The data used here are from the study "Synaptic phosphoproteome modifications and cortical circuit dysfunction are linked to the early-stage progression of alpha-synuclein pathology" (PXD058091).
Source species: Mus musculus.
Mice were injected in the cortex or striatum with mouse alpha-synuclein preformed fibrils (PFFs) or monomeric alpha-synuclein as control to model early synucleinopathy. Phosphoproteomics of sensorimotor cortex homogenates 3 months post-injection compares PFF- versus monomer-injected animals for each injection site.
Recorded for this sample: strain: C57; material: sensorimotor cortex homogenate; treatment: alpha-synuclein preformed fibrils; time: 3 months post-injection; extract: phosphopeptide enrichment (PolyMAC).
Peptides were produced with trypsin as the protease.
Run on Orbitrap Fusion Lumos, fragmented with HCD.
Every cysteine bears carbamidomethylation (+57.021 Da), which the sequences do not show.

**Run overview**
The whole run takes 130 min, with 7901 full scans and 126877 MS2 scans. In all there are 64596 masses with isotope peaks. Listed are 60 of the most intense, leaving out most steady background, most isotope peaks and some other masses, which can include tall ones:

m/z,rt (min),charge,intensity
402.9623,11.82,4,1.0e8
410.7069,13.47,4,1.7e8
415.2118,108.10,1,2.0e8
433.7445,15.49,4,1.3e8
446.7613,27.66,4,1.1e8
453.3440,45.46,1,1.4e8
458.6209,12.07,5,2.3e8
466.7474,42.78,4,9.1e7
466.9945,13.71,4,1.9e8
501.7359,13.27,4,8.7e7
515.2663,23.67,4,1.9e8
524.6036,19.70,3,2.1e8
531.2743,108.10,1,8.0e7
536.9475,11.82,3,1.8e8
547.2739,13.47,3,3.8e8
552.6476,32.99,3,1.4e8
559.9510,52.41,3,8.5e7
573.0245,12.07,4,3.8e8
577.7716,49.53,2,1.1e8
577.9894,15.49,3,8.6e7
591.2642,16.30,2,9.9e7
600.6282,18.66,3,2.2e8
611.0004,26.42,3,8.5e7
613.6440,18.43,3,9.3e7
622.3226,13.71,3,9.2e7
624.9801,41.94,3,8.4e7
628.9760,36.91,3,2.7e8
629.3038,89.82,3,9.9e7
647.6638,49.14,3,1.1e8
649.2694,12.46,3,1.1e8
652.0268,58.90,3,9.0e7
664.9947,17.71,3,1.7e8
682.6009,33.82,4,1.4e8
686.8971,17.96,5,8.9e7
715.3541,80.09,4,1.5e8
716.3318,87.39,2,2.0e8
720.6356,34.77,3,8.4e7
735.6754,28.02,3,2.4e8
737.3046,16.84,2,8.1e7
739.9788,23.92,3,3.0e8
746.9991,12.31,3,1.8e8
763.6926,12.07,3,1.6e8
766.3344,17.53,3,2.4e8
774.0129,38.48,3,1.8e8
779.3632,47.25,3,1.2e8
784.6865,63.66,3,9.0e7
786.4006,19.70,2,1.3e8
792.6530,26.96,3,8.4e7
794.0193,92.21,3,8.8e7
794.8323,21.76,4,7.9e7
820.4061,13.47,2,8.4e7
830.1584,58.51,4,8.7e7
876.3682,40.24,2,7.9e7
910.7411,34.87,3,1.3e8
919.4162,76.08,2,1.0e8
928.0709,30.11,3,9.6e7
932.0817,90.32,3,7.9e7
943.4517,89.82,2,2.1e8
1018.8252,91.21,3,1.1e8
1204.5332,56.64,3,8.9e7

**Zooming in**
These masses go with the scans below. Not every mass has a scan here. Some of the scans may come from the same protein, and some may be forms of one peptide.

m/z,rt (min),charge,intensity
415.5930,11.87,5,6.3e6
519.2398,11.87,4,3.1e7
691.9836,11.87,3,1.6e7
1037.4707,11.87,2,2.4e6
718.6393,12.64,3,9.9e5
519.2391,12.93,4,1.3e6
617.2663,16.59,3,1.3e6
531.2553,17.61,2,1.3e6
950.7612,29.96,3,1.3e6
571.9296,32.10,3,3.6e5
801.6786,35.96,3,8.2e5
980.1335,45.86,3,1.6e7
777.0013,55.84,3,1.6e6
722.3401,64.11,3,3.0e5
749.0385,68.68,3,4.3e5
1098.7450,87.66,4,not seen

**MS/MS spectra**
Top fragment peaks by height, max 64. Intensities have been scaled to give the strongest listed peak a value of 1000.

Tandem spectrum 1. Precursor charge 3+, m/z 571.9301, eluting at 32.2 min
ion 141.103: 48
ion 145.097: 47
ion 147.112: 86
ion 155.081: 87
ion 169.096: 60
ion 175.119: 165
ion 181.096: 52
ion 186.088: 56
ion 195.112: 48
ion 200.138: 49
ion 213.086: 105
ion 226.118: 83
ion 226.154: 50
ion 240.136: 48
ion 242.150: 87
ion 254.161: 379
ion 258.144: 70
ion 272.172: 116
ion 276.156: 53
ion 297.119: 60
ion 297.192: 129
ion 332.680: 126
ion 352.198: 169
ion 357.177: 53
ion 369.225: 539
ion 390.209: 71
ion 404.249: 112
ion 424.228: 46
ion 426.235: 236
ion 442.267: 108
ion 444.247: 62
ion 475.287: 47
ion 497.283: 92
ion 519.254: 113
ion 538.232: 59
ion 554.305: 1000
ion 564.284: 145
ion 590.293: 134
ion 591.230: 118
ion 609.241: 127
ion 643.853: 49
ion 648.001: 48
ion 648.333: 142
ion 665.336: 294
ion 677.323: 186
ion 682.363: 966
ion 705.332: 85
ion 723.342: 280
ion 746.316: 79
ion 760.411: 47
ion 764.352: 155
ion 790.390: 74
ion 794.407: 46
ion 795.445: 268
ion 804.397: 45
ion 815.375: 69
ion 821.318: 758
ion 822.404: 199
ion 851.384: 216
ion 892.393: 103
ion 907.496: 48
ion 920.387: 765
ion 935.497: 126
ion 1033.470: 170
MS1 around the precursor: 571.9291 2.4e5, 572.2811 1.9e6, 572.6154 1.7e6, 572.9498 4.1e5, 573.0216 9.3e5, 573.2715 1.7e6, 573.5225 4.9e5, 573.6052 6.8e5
Marked peaks:
y1 +R 175.12
y3 +NT 390.21
y4 +E 519.25
y5 +A 590.29
y6 +S 677.32
y7 +S 764.35
y8 +S 851.38
b7-H2O 746.32
Suggested sequence: SST[+79.9663]PLPTVSSSAENTR
Confidence: unlikely, 35%
Alternative assignments: SS[+79.9663]TPLPTVSSSAENTR (unlikely, 20%); SSTPLPT[+79.9663]VSSSAENTR (unlikely, 20%); S[+79.9663]STPLPTVSSSAENTR (unlikely, 15%)
Too few site-determining ions to place the modification firmly.

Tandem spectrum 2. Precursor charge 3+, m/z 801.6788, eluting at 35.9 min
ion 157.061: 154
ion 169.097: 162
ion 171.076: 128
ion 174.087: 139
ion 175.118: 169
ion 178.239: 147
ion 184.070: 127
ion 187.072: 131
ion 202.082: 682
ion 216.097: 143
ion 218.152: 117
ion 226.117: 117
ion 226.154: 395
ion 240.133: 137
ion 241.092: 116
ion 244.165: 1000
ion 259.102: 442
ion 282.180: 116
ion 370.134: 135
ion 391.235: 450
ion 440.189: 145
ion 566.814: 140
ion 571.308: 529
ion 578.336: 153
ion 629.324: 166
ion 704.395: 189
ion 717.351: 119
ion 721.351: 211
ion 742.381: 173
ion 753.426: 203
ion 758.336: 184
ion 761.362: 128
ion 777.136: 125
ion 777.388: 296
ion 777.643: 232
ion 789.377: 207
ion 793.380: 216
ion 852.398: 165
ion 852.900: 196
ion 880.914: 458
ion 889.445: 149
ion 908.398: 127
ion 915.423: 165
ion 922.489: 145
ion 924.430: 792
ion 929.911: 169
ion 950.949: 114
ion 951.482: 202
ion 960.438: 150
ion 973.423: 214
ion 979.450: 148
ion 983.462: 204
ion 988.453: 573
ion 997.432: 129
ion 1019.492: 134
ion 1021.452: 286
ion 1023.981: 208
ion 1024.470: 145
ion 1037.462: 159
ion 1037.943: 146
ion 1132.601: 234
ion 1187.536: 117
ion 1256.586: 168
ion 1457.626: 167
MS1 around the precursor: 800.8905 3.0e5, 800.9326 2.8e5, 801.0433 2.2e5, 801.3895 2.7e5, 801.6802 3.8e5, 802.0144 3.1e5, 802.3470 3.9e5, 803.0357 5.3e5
Marked peaks:
y2 +PK 244.17
y3 +F 391.24
y6 +SQD 721.35
y10 1132.60
y10++ 566.81
y13++ +GEN[+0.9840] 717.35
y15++ +GS 789.38
y18++ +GGS[+79.9663] 929.91
y19++ +S 973.42
y21++ +GA 1037.46
b2 +NS 202.08
b3 +G 259.10
y2-H2O 226.15
y17-H3PO4++ 852.40
y18-H3PO4++ 880.91
y19-H3PO4++ 924.43
y21-H3PO4++ 988.45
y22-H3PO4++ 1023.98
b2-H2O 184.07
b3-H2O 241.09
b5-NH3 370.13
b6-H2O 440.19
a2 174.09
int. GE 187.07
int. SQ 216.10
y17-H3PO4++ isotope 852.90
Suggested sequence: NSGAGASGGS[+79.9663]GSGEN[+0.9840]GRVVSQDFPK
Confidence: probable, 90%
Alternative assignments: none found

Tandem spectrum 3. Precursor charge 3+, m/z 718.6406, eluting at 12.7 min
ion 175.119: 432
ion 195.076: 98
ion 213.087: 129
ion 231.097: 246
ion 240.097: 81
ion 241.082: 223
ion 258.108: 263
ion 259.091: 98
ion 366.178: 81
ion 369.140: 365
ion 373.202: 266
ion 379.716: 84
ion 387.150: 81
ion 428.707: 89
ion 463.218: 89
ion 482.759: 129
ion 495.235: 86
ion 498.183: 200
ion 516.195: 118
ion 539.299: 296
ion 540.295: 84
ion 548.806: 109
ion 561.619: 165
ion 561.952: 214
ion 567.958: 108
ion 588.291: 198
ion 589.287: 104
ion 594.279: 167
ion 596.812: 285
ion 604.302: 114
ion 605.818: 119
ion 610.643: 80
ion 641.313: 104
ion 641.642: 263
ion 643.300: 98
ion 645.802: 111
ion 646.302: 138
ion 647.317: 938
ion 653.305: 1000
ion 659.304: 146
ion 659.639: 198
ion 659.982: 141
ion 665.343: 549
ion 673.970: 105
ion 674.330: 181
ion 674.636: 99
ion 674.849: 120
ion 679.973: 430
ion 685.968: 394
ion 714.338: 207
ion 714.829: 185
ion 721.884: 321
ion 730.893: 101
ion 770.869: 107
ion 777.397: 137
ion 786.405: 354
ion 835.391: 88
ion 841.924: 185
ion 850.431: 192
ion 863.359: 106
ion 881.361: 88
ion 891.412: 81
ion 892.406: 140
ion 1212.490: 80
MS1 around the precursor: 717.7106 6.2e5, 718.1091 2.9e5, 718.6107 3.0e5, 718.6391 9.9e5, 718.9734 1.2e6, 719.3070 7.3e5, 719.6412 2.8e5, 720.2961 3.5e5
Marked peaks:
y1 +R 175.12
y6++ 428.71
b2 +EE 259.09
b3 +Q 387.15
b4 +E 516.20
b7 +LHD 881.36
y6-H3PO4++ 379.72
y7-H3PO4++ 463.22
y9-H3PO4++ 588.29
y10-H3PO4++ 645.80
y12-H3PO4++ 770.87
y13-H3PO4++ 835.39
b2-H2O 241.08
b3-H2O 369.14
b4-H2O 498.18
b7-H2O 863.36
a2 231.10
int. LHD 366.18
y10-H3PO4++ isotope 646.30
Suggested sequence: EEQELHDIHS[+79.9663]TRS[+79.9663]KER
Confidence: possible, 55%
Alternative assignments: EEQELHDIHS[+79.9663]T[+79.9663]RSKER (possible, 40%)
Too few site-determining ions to place the modification firmly.

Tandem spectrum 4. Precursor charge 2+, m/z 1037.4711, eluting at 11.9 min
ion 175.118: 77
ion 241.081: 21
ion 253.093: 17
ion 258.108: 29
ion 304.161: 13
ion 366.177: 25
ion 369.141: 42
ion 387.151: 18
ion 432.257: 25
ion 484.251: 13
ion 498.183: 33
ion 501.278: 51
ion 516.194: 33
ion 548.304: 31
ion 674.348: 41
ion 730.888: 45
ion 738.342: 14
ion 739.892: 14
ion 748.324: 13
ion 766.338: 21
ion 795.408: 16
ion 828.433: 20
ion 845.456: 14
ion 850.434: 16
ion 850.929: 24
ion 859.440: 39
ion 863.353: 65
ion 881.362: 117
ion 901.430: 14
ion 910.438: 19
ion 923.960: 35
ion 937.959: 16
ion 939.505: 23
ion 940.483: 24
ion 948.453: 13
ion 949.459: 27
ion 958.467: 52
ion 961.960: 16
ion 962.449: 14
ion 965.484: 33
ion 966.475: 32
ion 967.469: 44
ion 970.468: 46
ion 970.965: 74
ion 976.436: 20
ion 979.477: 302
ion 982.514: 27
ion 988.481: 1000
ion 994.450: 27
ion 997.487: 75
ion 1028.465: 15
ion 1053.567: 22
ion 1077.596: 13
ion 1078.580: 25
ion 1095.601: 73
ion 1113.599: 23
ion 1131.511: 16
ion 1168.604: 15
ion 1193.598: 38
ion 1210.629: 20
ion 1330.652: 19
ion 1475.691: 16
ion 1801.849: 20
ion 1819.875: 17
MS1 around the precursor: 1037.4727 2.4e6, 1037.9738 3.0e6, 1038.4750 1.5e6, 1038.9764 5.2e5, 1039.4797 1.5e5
Marked peaks:
y1 +R 175.12
y2 +E 304.16
y3 +K 432.26
y9 1193.60
b3 +EEQ 387.15
b4 +E 516.19
b6 +LH 766.34
b7 +D 881.36
b8 +I 994.45
b9 +H 1131.51
b12 +STR 1475.69
b12++ 738.34
y4-H3PO4 501.28
y7-H3PO4 845.46
y8-H3PO4 982.51
y9-H3PO4 1095.60
y9-H3PO4++ 548.30
y10-H3PO4 1210.63
y11-H3PO4++ 674.35
y12-H3PO4++ 730.89
y13-H3PO4++ 795.41
y14-H3PO4++ 859.44
y15-H3PO4++ 923.96
b2-H2O 241.08
b3-H2O 369.14
b4-H2O 498.18
b6-H2O 748.32
b7-H2O 863.35
b8-H2O 976.44
b15-H3PO4 1801.85
b15-H3PO4++ 901.43
precursor-H3PO4++ 988.48
precursor-H2O++ 1028.47
int. HD 253.09
int. EQ 258.11
int. LHD 366.18
Suggested sequence: EEQELHDIHSTRS[+79.9663]KER
Confidence: probable, 90%
Alternative assignments: none found

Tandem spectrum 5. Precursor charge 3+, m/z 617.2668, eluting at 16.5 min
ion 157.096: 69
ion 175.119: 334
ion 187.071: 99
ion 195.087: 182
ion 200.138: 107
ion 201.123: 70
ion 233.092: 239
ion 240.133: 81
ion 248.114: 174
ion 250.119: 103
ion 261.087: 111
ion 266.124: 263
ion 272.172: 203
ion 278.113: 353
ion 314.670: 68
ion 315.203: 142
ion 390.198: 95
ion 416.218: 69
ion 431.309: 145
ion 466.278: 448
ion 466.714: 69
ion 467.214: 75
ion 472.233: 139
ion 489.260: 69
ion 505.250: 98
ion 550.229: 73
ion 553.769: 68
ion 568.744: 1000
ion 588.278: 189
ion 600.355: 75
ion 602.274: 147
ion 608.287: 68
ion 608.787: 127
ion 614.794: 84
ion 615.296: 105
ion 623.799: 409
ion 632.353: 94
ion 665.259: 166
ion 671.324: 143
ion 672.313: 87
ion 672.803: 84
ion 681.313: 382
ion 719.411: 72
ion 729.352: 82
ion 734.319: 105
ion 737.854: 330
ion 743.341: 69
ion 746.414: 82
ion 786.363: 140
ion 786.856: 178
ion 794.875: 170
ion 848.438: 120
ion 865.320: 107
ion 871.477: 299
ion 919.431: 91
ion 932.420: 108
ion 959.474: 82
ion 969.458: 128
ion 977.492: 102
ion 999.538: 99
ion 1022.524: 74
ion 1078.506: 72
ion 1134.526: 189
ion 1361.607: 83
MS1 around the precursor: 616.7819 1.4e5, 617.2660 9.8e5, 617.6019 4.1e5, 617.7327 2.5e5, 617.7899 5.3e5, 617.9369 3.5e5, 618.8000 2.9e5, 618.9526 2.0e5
Marked peaks:
y6 719.41
y7 +E 848.44
y8 +E 977.49
y9++ +E 553.77
y13++ 786.86
b2 +YN 278.11
y7-NH3++ 416.22
y8-H2O 959.47
y10-H3PO4++ 588.28
y11-H3PO4++ 623.80
y12-H3PO4 1361.61
y12-H3PO4++ 681.31
y13-H3PO4++ 737.85
y14-H3PO4++ 794.88
b2-NH3 261.09
a2 250.12
Suggested sequence: YNLDAS[+79.9663]EEEDSNKKK
Confidence: confident, 99%
Alternative assignments: none found

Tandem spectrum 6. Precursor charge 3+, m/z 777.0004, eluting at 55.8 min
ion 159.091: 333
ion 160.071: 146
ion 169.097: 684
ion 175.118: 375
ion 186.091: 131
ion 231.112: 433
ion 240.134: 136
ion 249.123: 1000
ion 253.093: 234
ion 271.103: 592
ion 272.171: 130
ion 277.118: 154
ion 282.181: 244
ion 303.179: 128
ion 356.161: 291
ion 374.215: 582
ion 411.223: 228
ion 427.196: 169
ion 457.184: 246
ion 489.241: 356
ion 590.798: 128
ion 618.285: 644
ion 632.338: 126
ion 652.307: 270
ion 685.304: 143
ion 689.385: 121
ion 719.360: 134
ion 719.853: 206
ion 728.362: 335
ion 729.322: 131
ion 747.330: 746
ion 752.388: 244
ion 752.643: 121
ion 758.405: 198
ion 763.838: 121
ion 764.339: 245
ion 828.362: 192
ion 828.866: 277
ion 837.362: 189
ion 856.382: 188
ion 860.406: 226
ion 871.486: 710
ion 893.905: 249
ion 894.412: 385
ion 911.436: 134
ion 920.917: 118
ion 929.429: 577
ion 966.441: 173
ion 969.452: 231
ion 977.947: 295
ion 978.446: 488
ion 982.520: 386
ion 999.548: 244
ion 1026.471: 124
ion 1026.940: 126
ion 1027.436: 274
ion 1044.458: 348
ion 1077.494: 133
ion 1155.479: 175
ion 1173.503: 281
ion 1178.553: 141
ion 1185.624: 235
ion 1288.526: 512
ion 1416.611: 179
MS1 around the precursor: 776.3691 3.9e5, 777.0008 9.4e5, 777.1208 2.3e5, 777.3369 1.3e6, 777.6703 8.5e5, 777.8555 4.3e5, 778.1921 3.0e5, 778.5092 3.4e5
Marked peaks:
y1 +R 175.12
y2 +Q 303.18
y3 +A 374.22
y4 +D 489.24
y5 +E 618.29
y6 +E 747.33
y7 +L 860.41
y17++ 1026.94
b2 +EF 277.12
y6-H2O 729.32
y8-H3PO4 929.43
y9-H3PO4 1044.46
y10-H3PO4 1173.50
y11-H3PO4 1288.53
y12-H3PO4 1416.61
y14-H3PO4++ 837.36
y15-H3PO4++ 893.91
y17-H3PO4++ 977.95
b3-H2O 356.16
b4-H2O 427.20
a2 249.12
int. PA 169.10
int. PAL 282.18
int. PALE 411.22
y15-H3PO4++ isotope 894.41
y17-H3PO4++ isotope 978.45
y17++ isotope 1027.44
Suggested sequence: EFPALEQKDEDS[+79.9663]LEEDAQR
Confidence: confident, 99%
Alternative assignments: none found

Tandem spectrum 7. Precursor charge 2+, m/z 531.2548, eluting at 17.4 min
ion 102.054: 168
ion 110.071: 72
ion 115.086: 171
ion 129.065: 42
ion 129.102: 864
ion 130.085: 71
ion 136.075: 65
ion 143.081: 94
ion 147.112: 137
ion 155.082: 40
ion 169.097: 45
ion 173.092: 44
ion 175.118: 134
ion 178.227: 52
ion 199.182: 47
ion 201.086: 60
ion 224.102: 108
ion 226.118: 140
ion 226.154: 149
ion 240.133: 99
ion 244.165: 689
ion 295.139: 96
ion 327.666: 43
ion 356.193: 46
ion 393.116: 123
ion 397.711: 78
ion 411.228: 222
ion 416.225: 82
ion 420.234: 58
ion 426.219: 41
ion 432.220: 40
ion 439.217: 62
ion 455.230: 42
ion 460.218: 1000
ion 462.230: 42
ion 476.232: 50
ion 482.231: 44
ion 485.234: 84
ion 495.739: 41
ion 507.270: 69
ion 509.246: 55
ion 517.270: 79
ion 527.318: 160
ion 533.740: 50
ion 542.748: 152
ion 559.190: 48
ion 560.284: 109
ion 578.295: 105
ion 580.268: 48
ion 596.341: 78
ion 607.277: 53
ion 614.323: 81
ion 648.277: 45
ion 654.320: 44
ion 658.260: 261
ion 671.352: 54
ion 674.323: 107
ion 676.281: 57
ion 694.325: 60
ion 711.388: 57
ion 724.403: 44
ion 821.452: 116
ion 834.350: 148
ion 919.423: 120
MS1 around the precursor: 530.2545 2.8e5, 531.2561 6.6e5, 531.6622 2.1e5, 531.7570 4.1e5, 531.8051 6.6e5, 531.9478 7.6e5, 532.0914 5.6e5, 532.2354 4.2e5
Marked peaks:
y1 +K 147.11
y2 +P 244.17
y5 +PSV 527.32
y8 +PQS[+79.9663] 919.42
y8++ 460.22
y9++ +A 495.74
b2 +AA 143.08
b3 +P 240.13
y1-H2O 129.10
y1-NH3 130.09
y2-H2O 226.15
y6-H3PO4 596.34
y7-H3PO4 724.40
y8-H3PO4 821.45
y8-H3PO4++ 411.23
a2 115.09
int. AP 169.10
int. PQ 226.12
int. PQS[+79.9663] 393.12
Suggested sequence: AAPQS[+79.9663]PSVPK
Confidence: probable, 95%
Alternative assignments: none found

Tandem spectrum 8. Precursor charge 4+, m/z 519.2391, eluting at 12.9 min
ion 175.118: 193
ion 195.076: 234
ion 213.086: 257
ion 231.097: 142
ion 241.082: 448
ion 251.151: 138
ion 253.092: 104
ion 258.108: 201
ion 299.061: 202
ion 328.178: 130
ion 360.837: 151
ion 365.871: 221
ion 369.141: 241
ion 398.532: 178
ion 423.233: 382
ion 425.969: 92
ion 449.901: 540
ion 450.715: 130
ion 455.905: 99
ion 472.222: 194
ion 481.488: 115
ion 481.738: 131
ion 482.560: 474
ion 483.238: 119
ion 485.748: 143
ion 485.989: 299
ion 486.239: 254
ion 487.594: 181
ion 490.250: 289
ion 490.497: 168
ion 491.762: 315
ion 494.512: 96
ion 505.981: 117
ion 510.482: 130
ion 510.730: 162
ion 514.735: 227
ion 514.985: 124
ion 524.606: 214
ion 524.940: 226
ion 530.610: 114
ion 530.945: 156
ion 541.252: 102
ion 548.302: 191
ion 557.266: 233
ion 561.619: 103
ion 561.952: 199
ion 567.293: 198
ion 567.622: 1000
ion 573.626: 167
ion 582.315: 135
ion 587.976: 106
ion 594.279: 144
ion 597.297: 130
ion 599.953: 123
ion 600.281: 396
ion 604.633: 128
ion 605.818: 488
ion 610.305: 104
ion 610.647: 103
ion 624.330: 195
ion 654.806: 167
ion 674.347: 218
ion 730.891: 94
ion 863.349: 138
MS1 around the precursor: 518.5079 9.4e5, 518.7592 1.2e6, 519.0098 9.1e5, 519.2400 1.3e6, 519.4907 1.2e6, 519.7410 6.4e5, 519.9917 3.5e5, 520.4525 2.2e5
Marked peaks:
y1 +R 175.12
y7++ 472.22
y8+++ +H 360.84
y9++ +I 597.30
y9+++ 398.53
y10++ +D 654.81
y11+++ +H 482.56
y7-H3PO4++ 423.23
y8-H3PO4++ 491.76
y9-H3PO4++ 548.30
y10-H3PO4++ 605.82
y11-H3PO4++ 674.35
y12-H3PO4++ 730.89
b2-H2O 241.08
b3-H2O 369.14
b7-H2O 863.35
a2 231.10
precursor-H2O++++ 514.74
precursor-NH3++++ 514.99
Suggested sequence: EEQELHDIHSTRS[+79.9663]KER
Confidence: possible, 40%
Alternative assignments: EEQELHDIHS[+79.9663]TRSKER (unlikely, 30%); EEQELHDIHST[+79.9663]RSKER (unlikely, 20%)
Too few site-determining ions to place the modification firmly.

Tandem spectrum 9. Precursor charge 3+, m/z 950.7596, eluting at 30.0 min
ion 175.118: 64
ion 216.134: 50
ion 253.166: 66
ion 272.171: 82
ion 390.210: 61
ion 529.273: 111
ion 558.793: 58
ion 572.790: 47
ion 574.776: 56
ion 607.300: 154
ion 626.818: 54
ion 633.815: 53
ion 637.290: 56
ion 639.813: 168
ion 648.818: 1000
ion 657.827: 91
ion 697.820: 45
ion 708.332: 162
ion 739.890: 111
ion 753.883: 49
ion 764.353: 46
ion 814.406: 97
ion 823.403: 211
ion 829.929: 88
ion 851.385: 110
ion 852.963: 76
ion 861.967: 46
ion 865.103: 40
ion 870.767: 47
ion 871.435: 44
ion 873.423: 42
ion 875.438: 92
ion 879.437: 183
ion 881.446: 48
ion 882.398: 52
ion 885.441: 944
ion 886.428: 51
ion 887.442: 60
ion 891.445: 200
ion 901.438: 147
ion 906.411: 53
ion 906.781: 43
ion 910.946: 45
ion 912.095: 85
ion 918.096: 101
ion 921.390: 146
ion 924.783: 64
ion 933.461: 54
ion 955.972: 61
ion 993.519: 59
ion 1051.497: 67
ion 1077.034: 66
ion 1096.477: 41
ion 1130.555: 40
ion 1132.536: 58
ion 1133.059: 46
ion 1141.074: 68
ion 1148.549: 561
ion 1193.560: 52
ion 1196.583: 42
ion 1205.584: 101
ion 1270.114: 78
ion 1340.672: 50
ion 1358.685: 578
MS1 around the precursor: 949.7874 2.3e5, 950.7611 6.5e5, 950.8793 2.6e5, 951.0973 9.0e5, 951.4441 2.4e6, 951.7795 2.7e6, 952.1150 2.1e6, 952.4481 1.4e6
Marked peaks:
y1 +R 175.12
y3 +NT 390.21
y7 764.35
y8 +S 851.39
y10 +TV 1051.50
y11 +P 1148.55
y11++ 574.78
y13 +PL 1358.69
b7 814.41
b8 +S 901.44
b9++ +R 529.27
b10++ +S 572.79
y13-H2O 1340.67
b2-NH3 253.17
b11-H3PO4++ 607.30
precursor-H3PO4+++ 918.10
Suggested sequence: LREQGTESRSS[+79.9663]T[+79.9663]PLPTVSSSAENTR
Confidence: likely, 75%
Alternative assignments: LREQGTESRS[+79.9663]ST[+79.9663]PLPTVSSSAENTR (unlikely, 20%)
Too few site-determining ions to place the modification firmly.

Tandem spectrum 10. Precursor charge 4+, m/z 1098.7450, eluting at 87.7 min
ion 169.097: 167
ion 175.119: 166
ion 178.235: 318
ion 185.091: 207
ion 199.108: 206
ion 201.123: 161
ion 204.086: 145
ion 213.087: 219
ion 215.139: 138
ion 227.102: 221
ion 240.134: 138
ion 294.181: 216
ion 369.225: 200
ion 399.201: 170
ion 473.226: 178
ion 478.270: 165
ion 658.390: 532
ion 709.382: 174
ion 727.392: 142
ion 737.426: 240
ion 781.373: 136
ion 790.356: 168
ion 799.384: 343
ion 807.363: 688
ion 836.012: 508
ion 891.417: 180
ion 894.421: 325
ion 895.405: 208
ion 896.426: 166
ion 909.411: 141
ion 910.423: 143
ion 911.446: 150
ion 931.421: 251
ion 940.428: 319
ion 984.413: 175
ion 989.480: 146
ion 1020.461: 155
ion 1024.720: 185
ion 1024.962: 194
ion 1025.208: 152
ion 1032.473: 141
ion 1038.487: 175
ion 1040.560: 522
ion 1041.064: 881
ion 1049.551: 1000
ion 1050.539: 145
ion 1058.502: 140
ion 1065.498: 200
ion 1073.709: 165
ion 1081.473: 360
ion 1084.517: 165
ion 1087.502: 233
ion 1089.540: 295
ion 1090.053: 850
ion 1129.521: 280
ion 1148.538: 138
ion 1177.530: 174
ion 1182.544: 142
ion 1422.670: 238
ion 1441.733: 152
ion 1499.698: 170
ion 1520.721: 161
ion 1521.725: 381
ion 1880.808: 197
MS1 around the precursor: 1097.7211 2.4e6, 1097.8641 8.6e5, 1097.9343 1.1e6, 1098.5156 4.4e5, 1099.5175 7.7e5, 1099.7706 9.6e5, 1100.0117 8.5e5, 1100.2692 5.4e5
Marked peaks: no assignments
Suggested sequence: no reliable match

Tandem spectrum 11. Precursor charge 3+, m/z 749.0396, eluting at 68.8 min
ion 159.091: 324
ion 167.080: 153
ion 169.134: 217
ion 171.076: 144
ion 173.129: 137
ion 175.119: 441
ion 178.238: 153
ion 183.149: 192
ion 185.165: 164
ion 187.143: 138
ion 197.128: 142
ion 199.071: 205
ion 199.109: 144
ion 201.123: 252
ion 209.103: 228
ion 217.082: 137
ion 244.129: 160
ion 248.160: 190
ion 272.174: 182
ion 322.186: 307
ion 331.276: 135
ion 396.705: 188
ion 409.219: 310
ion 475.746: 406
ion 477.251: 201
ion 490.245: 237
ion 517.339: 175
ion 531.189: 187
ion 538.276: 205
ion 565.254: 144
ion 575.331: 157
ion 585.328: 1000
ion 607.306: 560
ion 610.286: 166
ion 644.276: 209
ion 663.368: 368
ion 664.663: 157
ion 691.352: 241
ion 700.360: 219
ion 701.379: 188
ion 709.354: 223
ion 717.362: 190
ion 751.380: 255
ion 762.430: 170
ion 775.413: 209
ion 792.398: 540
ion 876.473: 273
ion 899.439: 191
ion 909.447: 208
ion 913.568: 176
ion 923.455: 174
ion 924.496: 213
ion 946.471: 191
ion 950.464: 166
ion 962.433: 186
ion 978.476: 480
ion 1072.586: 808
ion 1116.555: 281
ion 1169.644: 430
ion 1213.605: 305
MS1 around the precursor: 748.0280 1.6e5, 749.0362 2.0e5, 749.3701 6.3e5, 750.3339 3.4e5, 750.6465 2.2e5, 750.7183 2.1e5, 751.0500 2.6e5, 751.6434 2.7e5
Marked peaks:
y2 +TK 248.16
y7 663.37
y8 +V 762.43
y9 +N 876.47
y11 +PV 1072.59
y12 +P 1169.64
y12++ 585.33
b2 +AH 209.10
b3 +L 322.19
b4 +S 409.22
b6 +NS 610.29
b7 +V 709.35
b7-H2O 691.35
b8-H3PO4 792.40
b8-H3PO4++ 396.71
b9-H3PO4 978.48
b10-H3PO4++ 538.28
int. PV-CO 169.13
int. LS-CO 173.13
int. PV 197.13
int. LS 201.12
int. VGS 244.13
imm. W 159.09
Suggested sequence: AHLSNSVT[+79.9663]WPPVNVGSATVTK
Confidence: likely, 80%
Alternative assignments: AHLSNS[+79.9663]VTWPPVNVGSATVTK (unlikely, 15%)
Too few site-determining ions to place the modification firmly.

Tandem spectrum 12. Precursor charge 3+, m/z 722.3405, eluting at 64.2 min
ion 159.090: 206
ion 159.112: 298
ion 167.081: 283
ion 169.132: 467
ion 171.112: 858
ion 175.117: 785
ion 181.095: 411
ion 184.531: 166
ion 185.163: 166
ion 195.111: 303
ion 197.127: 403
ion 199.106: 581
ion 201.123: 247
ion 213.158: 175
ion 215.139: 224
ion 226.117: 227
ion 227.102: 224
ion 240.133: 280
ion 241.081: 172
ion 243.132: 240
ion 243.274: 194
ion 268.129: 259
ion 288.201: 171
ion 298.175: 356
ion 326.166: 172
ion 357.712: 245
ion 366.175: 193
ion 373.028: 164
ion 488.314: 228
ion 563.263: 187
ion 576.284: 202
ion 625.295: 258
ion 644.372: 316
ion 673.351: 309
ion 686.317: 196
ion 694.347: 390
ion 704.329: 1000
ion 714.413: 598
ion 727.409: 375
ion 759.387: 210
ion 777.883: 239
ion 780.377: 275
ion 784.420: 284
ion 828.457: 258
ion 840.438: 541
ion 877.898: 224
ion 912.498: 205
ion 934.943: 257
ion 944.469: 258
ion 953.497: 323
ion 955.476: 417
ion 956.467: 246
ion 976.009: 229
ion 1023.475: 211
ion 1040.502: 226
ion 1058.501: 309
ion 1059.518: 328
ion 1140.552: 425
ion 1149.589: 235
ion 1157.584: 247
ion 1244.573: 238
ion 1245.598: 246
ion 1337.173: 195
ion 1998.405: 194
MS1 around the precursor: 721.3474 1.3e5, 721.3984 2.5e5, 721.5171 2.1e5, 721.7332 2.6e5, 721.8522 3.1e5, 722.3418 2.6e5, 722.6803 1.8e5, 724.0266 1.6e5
Marked peaks:
y1 +R 175.12
y2 +I 288.20
y4 +SL 488.31
y6 +PE 714.41
y6++ 357.71
b2 +AV 171.11
y9-H3PO4 955.48
y11-H3PO4 1140.55
Suggested sequence: AVLETPSTQGQDGS[+79.9663]PESLIR
Confidence: probable, 90%
Alternative assignments: none found

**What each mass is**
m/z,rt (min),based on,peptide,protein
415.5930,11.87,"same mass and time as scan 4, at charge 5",EEQELHDIHSTRS[+79.9663]KER,Gpm6a
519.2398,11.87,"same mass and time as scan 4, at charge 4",EEQELHDIHSTRS[+79.9663]KER,Gpm6a
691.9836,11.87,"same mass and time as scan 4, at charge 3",EEQELHDIHSTRS[+79.9663]KER,Gpm6a
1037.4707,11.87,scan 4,EEQELHDIHSTRS[+79.9663]KER,Gpm6a
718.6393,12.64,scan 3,EEQELHDIHS[+79.9663]TRS[+79.9663]KER (site uncertain),Gpm6a
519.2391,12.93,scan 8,EEQELHDIHSTRS[+79.9663]KER (site uncertain),Gpm6a
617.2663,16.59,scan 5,YNLDAS[+79.9663]EEEDSNKKK,Zranb2
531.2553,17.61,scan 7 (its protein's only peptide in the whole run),AAPQS[+79.9663]PSVPK,Nup155 (rests on one peptide)
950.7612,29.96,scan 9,LREQGTESRSS[+79.9663]T[+79.9663]PLPTVSSSAENTR (site uncertain),Tmpo
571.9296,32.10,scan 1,SST[+79.9663]PLPTVSSSAENTR (site uncertain),Tmpo
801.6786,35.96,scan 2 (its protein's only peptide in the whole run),NSGAGASGGS[+79.9663]GSGEN[+0.9840]GRVVSQDFPK,Gria1 (rests on one peptide)
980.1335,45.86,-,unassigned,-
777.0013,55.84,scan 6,EFPALEQKDEDS[+79.9663]LEEDAQR,Nacad
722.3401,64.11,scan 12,AVLETPSTQGQDGS[+79.9663]PESLIR,Cul9
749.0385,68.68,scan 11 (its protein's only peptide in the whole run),AHLSNSVT[+79.9663]WPPVNVGSATVTK (site uncertain),Gprasp2 (rests on one peptide)
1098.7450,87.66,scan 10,unassigned,-

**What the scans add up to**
- Scans 1 and 9: 2 peptides of Lamina-associated polypeptide 2, isoforms beta/delta/epsilon/gamma (Tmpo, Q61029). These scans cover residues 148-172 of its 452 residues.